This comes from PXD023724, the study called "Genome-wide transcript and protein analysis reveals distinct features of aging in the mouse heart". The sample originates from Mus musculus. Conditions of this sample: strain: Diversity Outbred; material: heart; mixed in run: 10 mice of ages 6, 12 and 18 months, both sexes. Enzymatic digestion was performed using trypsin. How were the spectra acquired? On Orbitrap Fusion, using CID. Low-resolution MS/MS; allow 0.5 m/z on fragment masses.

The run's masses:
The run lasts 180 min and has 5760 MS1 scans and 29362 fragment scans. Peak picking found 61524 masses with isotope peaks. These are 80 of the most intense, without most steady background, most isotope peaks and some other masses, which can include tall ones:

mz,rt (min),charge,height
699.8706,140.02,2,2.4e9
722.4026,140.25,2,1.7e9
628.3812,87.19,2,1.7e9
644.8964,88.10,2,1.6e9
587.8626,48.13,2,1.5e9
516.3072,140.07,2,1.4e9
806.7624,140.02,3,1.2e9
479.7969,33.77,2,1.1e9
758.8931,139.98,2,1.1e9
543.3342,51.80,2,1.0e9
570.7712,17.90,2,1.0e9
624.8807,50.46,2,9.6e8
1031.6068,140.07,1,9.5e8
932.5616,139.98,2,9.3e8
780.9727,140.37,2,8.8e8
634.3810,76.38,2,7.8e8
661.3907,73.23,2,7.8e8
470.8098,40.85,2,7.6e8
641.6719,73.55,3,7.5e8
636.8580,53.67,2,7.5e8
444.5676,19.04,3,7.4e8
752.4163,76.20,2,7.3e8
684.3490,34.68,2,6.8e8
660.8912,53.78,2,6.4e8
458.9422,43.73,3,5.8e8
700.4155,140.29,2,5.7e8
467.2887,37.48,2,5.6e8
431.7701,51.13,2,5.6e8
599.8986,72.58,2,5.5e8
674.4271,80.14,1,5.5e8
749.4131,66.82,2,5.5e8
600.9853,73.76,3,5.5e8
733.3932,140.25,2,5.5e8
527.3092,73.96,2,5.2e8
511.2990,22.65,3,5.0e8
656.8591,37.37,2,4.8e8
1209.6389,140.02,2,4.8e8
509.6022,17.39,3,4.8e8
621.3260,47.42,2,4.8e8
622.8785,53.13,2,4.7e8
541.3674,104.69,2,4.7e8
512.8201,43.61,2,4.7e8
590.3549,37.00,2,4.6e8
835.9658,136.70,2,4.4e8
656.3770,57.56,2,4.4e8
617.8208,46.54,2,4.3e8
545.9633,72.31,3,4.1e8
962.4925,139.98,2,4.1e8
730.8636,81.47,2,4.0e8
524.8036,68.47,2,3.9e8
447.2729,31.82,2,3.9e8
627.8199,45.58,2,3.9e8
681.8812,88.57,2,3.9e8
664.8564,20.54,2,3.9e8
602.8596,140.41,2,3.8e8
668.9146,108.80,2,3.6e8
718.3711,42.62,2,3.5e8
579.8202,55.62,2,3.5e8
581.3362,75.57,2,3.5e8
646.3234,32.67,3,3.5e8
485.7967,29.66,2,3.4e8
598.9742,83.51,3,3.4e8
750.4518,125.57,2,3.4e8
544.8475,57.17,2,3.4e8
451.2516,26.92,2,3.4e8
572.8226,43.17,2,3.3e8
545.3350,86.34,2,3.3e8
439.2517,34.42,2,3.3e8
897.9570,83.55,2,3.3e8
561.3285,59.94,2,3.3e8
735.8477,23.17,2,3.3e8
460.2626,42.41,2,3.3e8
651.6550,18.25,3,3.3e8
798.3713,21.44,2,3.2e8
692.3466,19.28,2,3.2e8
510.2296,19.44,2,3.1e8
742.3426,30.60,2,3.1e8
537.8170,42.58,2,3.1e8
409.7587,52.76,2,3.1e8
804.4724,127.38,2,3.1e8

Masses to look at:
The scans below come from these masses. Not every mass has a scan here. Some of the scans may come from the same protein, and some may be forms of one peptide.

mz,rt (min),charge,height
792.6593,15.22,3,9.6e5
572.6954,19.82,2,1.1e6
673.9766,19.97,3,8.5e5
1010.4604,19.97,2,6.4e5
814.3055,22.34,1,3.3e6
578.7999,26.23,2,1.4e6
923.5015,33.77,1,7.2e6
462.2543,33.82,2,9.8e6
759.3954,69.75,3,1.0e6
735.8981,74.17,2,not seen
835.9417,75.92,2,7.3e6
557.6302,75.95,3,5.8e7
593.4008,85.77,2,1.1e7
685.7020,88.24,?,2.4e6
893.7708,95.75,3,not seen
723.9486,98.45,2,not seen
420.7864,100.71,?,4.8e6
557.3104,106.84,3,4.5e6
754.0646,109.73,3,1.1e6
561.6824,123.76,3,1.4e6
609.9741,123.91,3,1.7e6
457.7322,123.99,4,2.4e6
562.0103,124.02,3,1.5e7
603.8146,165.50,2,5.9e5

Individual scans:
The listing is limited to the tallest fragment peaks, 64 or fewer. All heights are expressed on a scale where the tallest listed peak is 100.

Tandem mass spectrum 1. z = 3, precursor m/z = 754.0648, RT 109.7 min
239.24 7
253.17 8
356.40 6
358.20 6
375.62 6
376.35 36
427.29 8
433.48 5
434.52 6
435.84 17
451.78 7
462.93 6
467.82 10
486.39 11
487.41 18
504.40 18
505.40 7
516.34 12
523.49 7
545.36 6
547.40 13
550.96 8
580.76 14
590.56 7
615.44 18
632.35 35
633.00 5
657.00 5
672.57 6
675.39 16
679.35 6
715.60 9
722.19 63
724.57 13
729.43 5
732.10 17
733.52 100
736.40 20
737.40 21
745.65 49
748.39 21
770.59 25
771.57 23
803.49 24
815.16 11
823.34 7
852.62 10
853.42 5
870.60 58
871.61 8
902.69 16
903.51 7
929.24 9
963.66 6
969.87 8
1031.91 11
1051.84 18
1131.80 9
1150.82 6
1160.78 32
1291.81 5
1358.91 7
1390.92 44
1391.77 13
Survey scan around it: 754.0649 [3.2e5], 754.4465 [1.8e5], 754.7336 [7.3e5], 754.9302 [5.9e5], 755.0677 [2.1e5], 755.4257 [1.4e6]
Likeliest peptide: [+229.1629]-SMVQQVEEMVHTQQK[+229.1629]
ID confidence: 0.99
Competing matches: none in contention
Source protein: Palmdelphin (Palmd, Q9JHU2)
Peaks accounted for: y1 (376.35); y5 2+ (435.84); b6 2+ (451.78); y2-H2O (486.39); y2-NH3 (487.41); y2 (504.40); y2 isotope (505.40); b7 2+ (516.34); b3 (547.40); y7 2+ (550.96); b8 2+ (580.76); y8 2+ or y3-NH3 (615.44); y3 (632.35); b4 (675.39); y4-H2O (715.60); y10 2+ (729.43); y4 (733.52); prec-H2O 3+ (748.39); b5 (803.49); b12 2+ (815.16); y5-H2O (852.62); y5 (870.60); y5 isotope (871.61); b6 (902.69); b6 isotope (903.51); y14-H2O 2+ (963.66); b8 (1160.78); b9 (1291.81); y9 (1358.91); b10 (1390.92); b10 isotope (1391.77)

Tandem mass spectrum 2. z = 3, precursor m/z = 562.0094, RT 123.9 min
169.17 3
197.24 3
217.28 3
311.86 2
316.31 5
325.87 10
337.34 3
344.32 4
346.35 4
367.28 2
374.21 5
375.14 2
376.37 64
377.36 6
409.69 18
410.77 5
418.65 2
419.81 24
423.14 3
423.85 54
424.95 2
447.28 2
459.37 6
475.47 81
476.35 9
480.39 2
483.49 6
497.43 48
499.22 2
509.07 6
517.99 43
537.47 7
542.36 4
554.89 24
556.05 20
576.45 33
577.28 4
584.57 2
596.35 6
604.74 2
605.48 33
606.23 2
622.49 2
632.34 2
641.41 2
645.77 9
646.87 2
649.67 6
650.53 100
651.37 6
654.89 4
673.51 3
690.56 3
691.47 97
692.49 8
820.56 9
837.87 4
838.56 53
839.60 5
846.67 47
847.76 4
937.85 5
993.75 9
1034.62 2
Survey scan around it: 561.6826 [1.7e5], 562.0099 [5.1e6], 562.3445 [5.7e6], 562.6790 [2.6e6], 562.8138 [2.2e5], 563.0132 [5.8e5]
Likeliest peptide: [+229.1629]-HLGLPVFN[+0.9840]TVK[+229.1629]
ID confidence: 0.99
Competing matches: none in contention
Source protein: Succinate--CoA ligase [ADP/GDP-forming] subunit alpha, mitochondrial (Suclg1, Q9WUM5)
Peaks accounted for: b4 2+ (325.87); y4 2+ (346.35); b1 (367.28); y1 (376.37); y1 isotope (377.36); y5 2+ (419.81); b6 2+ (423.85); y2 (475.47); y2 isotope (476.35); b2 (480.39); b7 2+ (497.43); y7 2+ (517.99); b3 (537.47); b8 2+ (554.89); y3 (576.45); y3 isotope (577.28); b9 2+ (605.48); b4 (650.53); b4 isotope (651.37); b10 2+ (654.89); y4-H2O (673.51); y4 (691.47); y4 isotope (692.49); y5-H2O (820.56); y5 (838.56); y5 isotope (839.60); b6 (846.67); b6 isotope (847.76); b7 (993.75); y7 (1034.62)

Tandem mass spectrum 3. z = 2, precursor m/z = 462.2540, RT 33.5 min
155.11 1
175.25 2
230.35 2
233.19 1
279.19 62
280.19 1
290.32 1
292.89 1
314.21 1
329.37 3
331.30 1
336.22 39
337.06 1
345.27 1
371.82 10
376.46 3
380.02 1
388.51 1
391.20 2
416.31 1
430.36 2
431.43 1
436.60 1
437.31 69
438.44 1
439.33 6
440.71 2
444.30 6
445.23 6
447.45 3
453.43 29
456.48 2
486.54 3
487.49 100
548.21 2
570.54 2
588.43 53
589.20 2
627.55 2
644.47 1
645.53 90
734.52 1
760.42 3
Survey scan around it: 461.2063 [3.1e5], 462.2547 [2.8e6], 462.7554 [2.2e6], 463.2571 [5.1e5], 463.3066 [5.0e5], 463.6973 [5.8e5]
Likeliest peptide: [+229.1629]-TGVTGPY
ID confidence: 0.98
Competing matches: none in contention
Source protein: ATP synthase peripheral stalk subunit b, mitochondrial (Atp5pb, Q9CQQ7)
Peaks accounted for: y2 (279.19); y3 (336.22); y4 (437.31); y4 isotope (438.44); prec-H2O 2+ (453.43); b3 (487.49); b4 (588.43); b5-H2O (627.55); b5 (645.53)

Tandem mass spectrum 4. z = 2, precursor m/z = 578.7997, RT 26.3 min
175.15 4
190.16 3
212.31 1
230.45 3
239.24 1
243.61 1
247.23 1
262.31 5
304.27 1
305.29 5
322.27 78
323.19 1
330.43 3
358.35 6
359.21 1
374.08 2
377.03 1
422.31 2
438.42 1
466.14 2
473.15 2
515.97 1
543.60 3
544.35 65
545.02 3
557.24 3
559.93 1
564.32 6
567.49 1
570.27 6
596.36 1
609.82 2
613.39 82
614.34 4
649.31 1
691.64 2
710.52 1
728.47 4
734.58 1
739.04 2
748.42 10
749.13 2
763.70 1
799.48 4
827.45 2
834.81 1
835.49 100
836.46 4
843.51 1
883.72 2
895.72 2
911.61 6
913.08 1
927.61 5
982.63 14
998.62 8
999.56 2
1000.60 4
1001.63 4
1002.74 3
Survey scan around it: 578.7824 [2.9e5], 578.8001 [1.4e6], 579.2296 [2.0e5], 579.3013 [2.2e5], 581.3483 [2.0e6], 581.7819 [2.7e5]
Likeliest peptide: [+229.1629]-QADFGYAR
ID confidence: 0.99
Competing matches: none in contention
Source protein: EGF domain-specific O-linked N-acetylglucosamine transferase (Eogt, Q8BYW9)
Peaks accounted for: y1 (175.15); a1 (330.43); b1 (358.35); b1 isotope (359.21); b3 (544.35); y5 (613.39); y5 isotope (614.34); y6 (728.47); b5 (748.42); y7 (799.48); b6 (911.61); b7 (982.63)

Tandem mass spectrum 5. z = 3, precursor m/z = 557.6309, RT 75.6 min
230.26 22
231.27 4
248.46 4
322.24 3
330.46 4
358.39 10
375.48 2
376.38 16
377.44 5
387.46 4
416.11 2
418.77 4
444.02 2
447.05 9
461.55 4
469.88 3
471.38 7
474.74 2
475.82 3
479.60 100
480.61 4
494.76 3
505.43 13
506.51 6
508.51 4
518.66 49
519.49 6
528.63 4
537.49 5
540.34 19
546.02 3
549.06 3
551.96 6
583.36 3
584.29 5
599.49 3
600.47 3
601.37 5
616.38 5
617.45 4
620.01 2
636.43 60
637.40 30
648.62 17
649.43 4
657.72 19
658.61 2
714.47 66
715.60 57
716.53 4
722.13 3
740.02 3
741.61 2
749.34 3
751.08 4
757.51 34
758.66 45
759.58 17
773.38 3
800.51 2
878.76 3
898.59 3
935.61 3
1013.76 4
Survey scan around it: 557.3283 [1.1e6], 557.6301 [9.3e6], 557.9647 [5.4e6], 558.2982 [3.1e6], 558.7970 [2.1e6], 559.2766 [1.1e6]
Likeliest peptide: [+229.1629]-QIQDAIDMEK[+229.1629] with a sodium ion in place of a proton (+21.982 Da); the site is not settled
ID confidence: 0.90
Competing matches: none in contention
Source protein: ATP synthase peripheral stalk subunit b, mitochondrial (Atp5pb, Q9CQQ7)
Peaks accounted for: b1 or y1-H2O (358.39); y1 (376.38); y1 isotope (377.44); b2 (471.38); y6 2+ (479.60); y2 (505.43); y2 isotope (506.51); b7 2+ (518.66); b3 (599.49); y3 (636.43); y3 isotope (637.40); b9 2+ or y9-H2O 2+ (648.62); y9 2+ (657.72); b4 (714.47); y4 (773.38); b6 (898.59)

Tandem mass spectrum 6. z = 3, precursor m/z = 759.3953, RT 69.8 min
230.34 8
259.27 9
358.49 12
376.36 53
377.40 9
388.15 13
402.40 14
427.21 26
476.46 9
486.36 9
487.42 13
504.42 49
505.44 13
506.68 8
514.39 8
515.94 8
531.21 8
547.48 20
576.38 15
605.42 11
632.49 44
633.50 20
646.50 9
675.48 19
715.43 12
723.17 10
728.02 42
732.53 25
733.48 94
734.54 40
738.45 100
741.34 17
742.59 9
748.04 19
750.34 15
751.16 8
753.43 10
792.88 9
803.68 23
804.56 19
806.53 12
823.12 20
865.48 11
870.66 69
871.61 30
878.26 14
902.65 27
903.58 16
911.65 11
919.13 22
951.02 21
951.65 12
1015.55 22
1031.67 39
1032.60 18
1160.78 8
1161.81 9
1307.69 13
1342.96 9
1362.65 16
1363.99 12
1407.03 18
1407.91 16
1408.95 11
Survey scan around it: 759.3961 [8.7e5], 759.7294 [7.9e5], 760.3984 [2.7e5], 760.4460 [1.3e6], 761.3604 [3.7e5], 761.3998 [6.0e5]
Relative to scan 1, this peptide measures about 15.99 Da heavier. Recurring here: scan 1's b5, b6, b8, y1, y2, y3, y4 and y5. Shifted by that mass, divided by the ion's charge: scan 1's b9 to 1307.69, b12 2+ to 823.12.
Likeliest peptide: [+229.1629]-SMVQQVEEM[+15.9949]VHTQQK[+229.1629]
ID confidence: 0.99
Competing matches: none in contention
Source protein: Palmdelphin (Palmd, Q9JHU2)
Peaks accounted for: y1 (376.36); y1 isotope (377.40); y2-NH3 (487.42); y2 (504.42); y2 isotope (505.44); b3 (547.48); y3 (632.49); y3 isotope (633.50); b4 (675.48); y4 (733.48); y4 isotope (734.54); b5 (803.68); b12 2+ (823.12); y12 2+ (865.48); y5 (870.66); y5 isotope (871.61); b13-H2O 2+ (878.26); b6 (902.65); b6 isotope (903.58); b14 2+ (951.02); b7 (1031.67); b7 isotope (1032.60); b8 (1160.78); b9 (1307.69)

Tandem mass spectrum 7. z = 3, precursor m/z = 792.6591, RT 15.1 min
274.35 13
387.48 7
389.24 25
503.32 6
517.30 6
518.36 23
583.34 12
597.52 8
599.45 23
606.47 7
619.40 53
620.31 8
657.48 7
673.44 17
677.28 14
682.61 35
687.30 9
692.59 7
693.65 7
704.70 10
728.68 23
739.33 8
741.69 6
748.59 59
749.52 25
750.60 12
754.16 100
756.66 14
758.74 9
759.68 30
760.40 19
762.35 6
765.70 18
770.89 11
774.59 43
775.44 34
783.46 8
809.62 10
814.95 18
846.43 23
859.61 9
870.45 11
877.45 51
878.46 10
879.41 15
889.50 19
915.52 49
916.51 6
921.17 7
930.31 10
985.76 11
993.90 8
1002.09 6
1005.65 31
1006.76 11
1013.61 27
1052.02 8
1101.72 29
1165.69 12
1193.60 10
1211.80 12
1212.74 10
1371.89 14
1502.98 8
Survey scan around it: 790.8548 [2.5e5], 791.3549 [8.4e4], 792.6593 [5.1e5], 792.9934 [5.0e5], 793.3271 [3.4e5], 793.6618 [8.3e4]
Likeliest peptide: [+229.1629]-SGPQC[+57.0215]SS[+79.9663]PTC[+57.0215]QEETEDVR
ID confidence: 0.90
Competing matches: [+229.1629]-SGPQC[+57.0215]S[+79.9663]SPTC[+57.0215]QEETEDVR 0.05
The peaks do not settle the modification site.
Source protein: Palmdelphin (Palmd, Q9JHU2)
Peaks accounted for (best match): y2 (274.35); y3 (389.24); y8 2+ (503.32); y4 (518.36); y9 2+ (583.34); b9-H2O 2+ (597.52); b4 (599.45); b9 2+ (606.47); y5 (619.40); y5 isotope (620.31); y11-H2O 2+ (673.44); b10-H2O 2+ (677.28); y11 2+ (682.61); y6 (748.59); y6 isotope (749.52); y12 2+ or b12-H3PO4 2+ (765.70); y13 2+ (809.62); b12 2+ (814.95); b6 (846.43); b13-H2O 2+ (870.45); y7 (877.45); y7 isotope (878.46); b13 2+ (879.41); y14 2+ (889.50); b7-H3PO4 (915.52); b7-H3PO4 isotope (916.51); b14-H2O 2+ (921.17); b14 2+ (930.31); b15-H2O 2+ (985.76); y16 2+ (1002.09); y8 (1005.65); y8 isotope (1006.76); b7 (1013.61); b16 2+ (1052.02); b17 2+ (1101.72); y9 (1165.69); b9-H2O (1193.60)

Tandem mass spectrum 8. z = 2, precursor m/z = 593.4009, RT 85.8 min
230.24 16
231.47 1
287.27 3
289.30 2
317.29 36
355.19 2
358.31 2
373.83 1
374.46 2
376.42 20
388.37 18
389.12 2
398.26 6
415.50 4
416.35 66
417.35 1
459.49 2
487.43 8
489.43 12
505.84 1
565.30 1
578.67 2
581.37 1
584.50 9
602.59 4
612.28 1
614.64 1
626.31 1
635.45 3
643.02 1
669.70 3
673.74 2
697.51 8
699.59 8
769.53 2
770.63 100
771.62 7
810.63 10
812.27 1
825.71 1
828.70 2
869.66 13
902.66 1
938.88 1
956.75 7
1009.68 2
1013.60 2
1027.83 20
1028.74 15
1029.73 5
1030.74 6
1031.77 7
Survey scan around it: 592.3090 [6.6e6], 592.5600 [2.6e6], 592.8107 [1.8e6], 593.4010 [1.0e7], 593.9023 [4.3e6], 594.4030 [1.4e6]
Likeliest peptide: [+229.1629]-SGIPIIK[+229.1629]
ID confidence: 0.90
Competing matches: [+229.1629]-SGLPLIK[+229.1629] 0.10
Leucine and isoleucine cannot be told apart here.
Source protein: Son of sevenless homolog 2 (Sos2, Q02384) (or a close relative)
Peaks accounted for (best match): a1 (289.30); b1 (317.29); y1 (376.42); b3 (487.43); y2 (489.43); y3 (602.59); b5 (697.51); y4 (699.59); b6 (810.63); y6 (869.66)

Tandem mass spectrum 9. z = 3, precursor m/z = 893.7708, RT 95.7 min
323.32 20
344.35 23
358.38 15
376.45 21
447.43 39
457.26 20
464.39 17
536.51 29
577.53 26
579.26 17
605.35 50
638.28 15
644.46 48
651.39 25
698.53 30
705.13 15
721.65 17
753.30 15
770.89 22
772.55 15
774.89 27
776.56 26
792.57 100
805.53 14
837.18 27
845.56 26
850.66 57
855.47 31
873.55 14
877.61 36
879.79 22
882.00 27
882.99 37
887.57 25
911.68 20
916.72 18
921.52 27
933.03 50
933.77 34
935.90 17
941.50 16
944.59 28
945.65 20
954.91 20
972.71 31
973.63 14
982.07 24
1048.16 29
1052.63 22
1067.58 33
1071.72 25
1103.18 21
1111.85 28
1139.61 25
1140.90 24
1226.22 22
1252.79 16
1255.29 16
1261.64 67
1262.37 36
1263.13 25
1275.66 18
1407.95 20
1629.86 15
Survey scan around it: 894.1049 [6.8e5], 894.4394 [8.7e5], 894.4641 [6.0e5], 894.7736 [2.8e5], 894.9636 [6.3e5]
Likeliest peptide: not identified

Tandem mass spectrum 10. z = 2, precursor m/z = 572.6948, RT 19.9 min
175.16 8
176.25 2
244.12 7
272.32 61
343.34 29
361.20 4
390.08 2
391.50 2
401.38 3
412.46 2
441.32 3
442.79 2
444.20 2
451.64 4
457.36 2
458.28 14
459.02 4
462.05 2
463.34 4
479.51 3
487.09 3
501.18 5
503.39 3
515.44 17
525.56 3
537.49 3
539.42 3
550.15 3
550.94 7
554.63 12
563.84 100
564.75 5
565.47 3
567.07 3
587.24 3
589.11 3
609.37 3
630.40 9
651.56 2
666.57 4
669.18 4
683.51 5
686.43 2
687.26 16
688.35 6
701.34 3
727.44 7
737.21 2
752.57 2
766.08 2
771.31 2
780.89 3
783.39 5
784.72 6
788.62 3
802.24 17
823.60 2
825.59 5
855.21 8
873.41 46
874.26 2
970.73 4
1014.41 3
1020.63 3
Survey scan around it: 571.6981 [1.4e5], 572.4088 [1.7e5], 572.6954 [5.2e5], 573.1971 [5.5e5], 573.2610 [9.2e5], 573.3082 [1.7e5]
Likeliest peptide: none found

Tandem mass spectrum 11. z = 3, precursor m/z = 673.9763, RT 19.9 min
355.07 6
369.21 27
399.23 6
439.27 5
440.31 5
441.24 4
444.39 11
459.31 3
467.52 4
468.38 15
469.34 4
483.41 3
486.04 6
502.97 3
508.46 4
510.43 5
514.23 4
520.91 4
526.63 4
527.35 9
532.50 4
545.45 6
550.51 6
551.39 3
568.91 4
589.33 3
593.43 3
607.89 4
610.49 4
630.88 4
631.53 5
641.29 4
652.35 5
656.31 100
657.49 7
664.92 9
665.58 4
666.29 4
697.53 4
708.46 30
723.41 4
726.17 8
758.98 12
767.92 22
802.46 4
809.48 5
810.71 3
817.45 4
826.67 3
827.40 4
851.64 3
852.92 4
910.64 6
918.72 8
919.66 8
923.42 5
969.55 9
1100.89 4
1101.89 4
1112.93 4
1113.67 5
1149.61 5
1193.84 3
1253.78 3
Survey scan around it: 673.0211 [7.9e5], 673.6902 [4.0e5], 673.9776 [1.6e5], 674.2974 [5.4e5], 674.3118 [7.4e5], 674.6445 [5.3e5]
Likeliest peptide: [+42.0106]-ASPTSPGPEGGAC[+57.0215]TPQNPPR
ID confidence: 0.99
Competing matches: none in contention
Source protein: Isoform 2 of Ankyrin-2 (Ank2, Q8C8R3-2)
Peaks accounted for: y3 (369.21); b4 (399.23); b5-H2O (468.38); b5-H2O isotope (469.34); y4 (483.41); b14 2+ (656.31); y6 (708.46); y15-H2O 2+ (758.98); y15 2+ (767.92); y7 (809.48); y18 2+ (910.64); y8 (969.55)

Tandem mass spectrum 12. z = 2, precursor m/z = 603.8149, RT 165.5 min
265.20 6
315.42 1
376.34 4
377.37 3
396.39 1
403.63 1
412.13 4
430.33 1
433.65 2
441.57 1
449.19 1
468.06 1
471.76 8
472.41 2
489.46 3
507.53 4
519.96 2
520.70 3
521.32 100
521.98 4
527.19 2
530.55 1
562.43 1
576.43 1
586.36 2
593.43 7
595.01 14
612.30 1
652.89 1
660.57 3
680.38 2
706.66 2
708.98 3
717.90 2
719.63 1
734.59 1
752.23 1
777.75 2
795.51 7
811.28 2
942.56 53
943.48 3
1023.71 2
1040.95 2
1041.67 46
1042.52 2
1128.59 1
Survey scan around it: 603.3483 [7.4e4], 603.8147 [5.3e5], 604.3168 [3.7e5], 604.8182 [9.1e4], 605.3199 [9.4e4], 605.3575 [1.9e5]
Likeliest peptide: [+229.1629]-SIYSDFVF
ID confidence: 0.99
Competing matches: none in contention
Source protein: NADH dehydrogenase [ubiquinone] 1 alpha subcomplex subunit 10, mitochondrial (Ndufa10, Q99LC3)
Peaks accounted for: y2 (265.20); b3 (593.43); prec-H2O 2+ (595.01); b4 (680.38); b5 (795.51); b6 (942.56); b6 isotope (943.48); b7 (1041.67); b7 isotope (1042.52)

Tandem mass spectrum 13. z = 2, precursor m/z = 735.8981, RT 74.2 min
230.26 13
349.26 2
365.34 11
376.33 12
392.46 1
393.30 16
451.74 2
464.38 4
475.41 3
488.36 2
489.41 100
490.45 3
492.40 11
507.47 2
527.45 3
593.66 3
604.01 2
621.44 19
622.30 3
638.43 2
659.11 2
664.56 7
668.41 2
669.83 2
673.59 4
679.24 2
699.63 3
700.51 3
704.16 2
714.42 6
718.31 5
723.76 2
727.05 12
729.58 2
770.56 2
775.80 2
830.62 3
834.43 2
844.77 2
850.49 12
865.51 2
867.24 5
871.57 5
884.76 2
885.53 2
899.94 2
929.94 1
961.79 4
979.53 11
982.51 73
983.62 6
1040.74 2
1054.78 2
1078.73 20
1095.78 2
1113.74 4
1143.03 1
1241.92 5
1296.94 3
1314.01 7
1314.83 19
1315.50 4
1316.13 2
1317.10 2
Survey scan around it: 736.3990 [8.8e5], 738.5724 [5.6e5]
Likeliest peptide: [+229.1629]-YVEDMDLK[+229.1629]
ID confidence: 0.98
Competing matches: none in contention
Source protein: Murinoglobulin-2 (Mug2, P28666)
Peaks accounted for: a1 (365.34); y1 (376.33); b1 (393.30); a2 (464.38); y2 (489.41); b2 (492.40); b3 (621.44); b3 isotope (622.30); prec-H2O 2+ (727.05); y5 (850.49); y6 (979.53); b6 (982.51); b6 isotope (983.62); y7 (1078.73)

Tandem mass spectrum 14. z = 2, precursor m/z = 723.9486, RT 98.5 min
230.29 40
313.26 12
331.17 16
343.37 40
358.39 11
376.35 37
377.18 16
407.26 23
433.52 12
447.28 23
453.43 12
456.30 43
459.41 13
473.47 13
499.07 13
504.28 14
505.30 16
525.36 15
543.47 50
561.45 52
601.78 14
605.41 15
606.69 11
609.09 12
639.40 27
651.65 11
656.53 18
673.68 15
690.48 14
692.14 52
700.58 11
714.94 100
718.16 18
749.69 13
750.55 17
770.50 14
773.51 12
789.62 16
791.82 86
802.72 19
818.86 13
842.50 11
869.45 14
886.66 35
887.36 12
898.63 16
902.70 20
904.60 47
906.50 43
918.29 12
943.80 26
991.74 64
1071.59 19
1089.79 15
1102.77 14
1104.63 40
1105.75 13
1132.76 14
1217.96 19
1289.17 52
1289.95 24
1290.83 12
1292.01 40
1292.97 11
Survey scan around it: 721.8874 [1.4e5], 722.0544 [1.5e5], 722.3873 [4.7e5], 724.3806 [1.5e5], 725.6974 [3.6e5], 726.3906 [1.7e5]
Likeliest peptide: [+229.1629]-LLSLTEGQK[+229.1629]
ID confidence: 0.99
Competing matches: none in contention
Source protein: Focadhesin (Focad, A2AKG8)
Peaks accounted for: b1 (343.37); y1-H2O (358.39); y1 (376.35); b2 (456.30); y2 (504.28); b3-H2O (525.36); b3 (543.47); y3 (561.45); b4 (656.53); y4 (690.48); prec-H2O 2+ (714.94); y5-H2O (773.51); y5 (791.82); b6 (886.66); y6 (904.60); b7 (943.80); y7 (991.74); b8 (1071.59); y8 (1104.63); y8 isotope (1105.75)

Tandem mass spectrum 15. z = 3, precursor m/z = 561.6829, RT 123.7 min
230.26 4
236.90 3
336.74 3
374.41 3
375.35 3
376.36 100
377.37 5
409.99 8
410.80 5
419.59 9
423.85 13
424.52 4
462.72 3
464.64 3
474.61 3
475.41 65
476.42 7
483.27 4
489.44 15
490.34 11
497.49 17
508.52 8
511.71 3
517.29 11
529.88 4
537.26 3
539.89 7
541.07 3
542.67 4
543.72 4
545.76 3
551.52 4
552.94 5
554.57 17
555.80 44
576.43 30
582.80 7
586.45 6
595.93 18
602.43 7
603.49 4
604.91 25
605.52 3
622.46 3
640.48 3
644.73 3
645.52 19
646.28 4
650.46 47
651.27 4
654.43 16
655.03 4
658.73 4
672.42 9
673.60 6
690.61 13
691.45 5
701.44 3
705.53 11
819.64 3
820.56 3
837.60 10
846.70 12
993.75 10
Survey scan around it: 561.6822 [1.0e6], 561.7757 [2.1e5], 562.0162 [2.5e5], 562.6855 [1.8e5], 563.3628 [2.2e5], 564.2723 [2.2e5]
Against scan 2, the neutral mass is about 0.98 Da lighter. Recurring here: scan 2's b7, b7 2+, b8 2+, b10 2+, y1, y2, y3 and y5 2+.
Likeliest peptide: [+229.1629]-HLGLPVFNTVK[+229.1629]
ID confidence: 0.99
Competing matches: none in contention
Source protein: Succinate--CoA ligase [ADP/GDP-forming] subunit alpha, mitochondrial (Suclg1, Q9WUM5)
Peaks accounted for: b5 2+ (374.41); y1 (376.36); y1 isotope (377.37); y5 2+ (419.59); b6 2+ (423.85); y2 (475.41); y2 isotope (476.42); b7 2+ (497.49); y7-H2O 2+ (508.52); y7 2+ (517.29); b8 2+ (554.57); prec-H2O 3+ (555.80); y3 (576.43); b9-H2O 2+ (595.93); y9 2+ (602.43); b9 2+ (604.91); b10-H2O 2+ (645.52); b4 (650.46); b4 isotope (651.27); b10 2+ (654.43); y4-H2O (672.42); y4 (690.61); y4 isotope (691.45); y5 (837.60); b6 (846.70); b7 (993.75)

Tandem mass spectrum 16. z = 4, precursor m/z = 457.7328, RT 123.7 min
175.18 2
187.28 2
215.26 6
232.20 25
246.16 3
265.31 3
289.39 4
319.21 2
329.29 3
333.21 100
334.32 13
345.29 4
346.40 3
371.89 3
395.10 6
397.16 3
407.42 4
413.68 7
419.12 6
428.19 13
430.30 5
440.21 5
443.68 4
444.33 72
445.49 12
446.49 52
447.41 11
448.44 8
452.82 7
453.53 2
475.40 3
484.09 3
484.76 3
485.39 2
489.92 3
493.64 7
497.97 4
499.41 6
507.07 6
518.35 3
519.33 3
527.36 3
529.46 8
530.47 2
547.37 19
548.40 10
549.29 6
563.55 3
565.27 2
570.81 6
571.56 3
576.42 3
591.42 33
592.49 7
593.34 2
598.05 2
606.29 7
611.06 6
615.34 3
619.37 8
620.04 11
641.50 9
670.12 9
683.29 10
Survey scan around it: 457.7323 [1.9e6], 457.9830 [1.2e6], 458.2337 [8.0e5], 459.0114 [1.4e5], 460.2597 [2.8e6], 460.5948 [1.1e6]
Likeliest peptide: [+229.1629]-VDFPQDQLATLTGR plus a calcium ion in place of two protons (+37.947 Da), site not determined
ID confidence: 0.90
Competing matches: none in contention
Source protein: Malate dehydrogenase, mitochondrial (Mdh2, P08249)
Peaks accounted for: y1 (175.18); y2 (232.20); b1 (329.29); y3 (333.21); b2 (444.33); b2 isotope (445.49); y4 (446.49); y4 isotope (447.41); y5 (547.37); b3 (591.42); b3 isotope (592.49); y11 2+ (619.37); b9 2+ (641.50)

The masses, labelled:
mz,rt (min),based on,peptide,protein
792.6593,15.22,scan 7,[+229.1629]-SGPQC[+57.0215]SS[+79.9663]PTC[+57.0215]QEETEDVR (site uncertain),Palmd
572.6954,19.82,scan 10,unknown,-
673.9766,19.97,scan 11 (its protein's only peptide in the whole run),[+42.0106]-ASPTSPGPEGGAC[+57.0215]TPQNPPR,Ank2 (rests on one peptide)
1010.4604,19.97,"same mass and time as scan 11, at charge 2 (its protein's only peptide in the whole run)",[+42.0106]-ASPTSPGPEGGAC[+57.0215]TPQNPPR,Ank2 (rests on one peptide)
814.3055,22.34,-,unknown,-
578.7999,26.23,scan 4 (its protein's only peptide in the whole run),[+229.1629]-QADFGYAR,Eogt (rests on one peptide)
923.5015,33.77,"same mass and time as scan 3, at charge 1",[+229.1629]-TGVTGPY,Atp5pb
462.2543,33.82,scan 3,[+229.1629]-TGVTGPY,Atp5pb
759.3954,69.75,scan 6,[+229.1629]-SMVQQVEEM[+15.9949]VHTQQK[+229.1629],Palmd
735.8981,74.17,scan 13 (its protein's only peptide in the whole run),[+229.1629]-YVEDMDLK[+229.1629],Mug2 (rests on one peptide)
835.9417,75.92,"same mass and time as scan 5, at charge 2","[+229.1629]-QIQDAIDMEK[+229.1629] plus a sodium ion in place of a proton (+21.982 Da), site not determined",Atp5pb
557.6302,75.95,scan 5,"[+229.1629]-QIQDAIDMEK[+229.1629] plus a sodium ion in place of a proton (+21.982 Da), site not determined",Atp5pb
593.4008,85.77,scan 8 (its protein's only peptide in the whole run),[+229.1629]-SGIPIIK[+229.1629],Sos2 (or a close relative) (rests on one peptide)
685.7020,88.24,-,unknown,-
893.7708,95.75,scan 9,unknown,-
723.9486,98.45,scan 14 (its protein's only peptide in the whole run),[+229.1629]-LLSLTEGQK[+229.1629],Focad (rests on one peptide)
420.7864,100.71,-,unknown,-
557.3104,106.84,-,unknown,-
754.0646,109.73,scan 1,[+229.1629]-SMVQQVEEMVHTQQK[+229.1629],Palmd
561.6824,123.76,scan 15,[+229.1629]-HLGLPVFNTVK[+229.1629],Suclg1
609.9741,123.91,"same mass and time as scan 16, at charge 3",[+229.1629]-VDFPQDQLATLTGR with a calcium ion in place of two protons (+37.947 Da) (unlocalised),Mdh2
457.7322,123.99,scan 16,[+229.1629]-VDFPQDQLATLTGR with a calcium ion in place of two protons (+37.947 Da); the site is not settled,Mdh2
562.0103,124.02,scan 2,[+229.1629]-HLGLPVFN[+0.9840]TVK[+229.1629],Suclg1
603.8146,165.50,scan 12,[+229.1629]-SIYSDFVF,Ndufa10

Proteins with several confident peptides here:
- Scans 1, 6 and 7: 2 peptides of Palmdelphin (Palmd, Q9JHU2). These scans cover residues 331-345 and 379-396 of its 551 residues.
- Scans 3 and 5: 2 peptides of ATP synthase peripheral stalk subunit b, mitochondrial (Atp5pb, Q9CQQ7). These scans cover residues 71-77 and 145-154 of its 256 residues.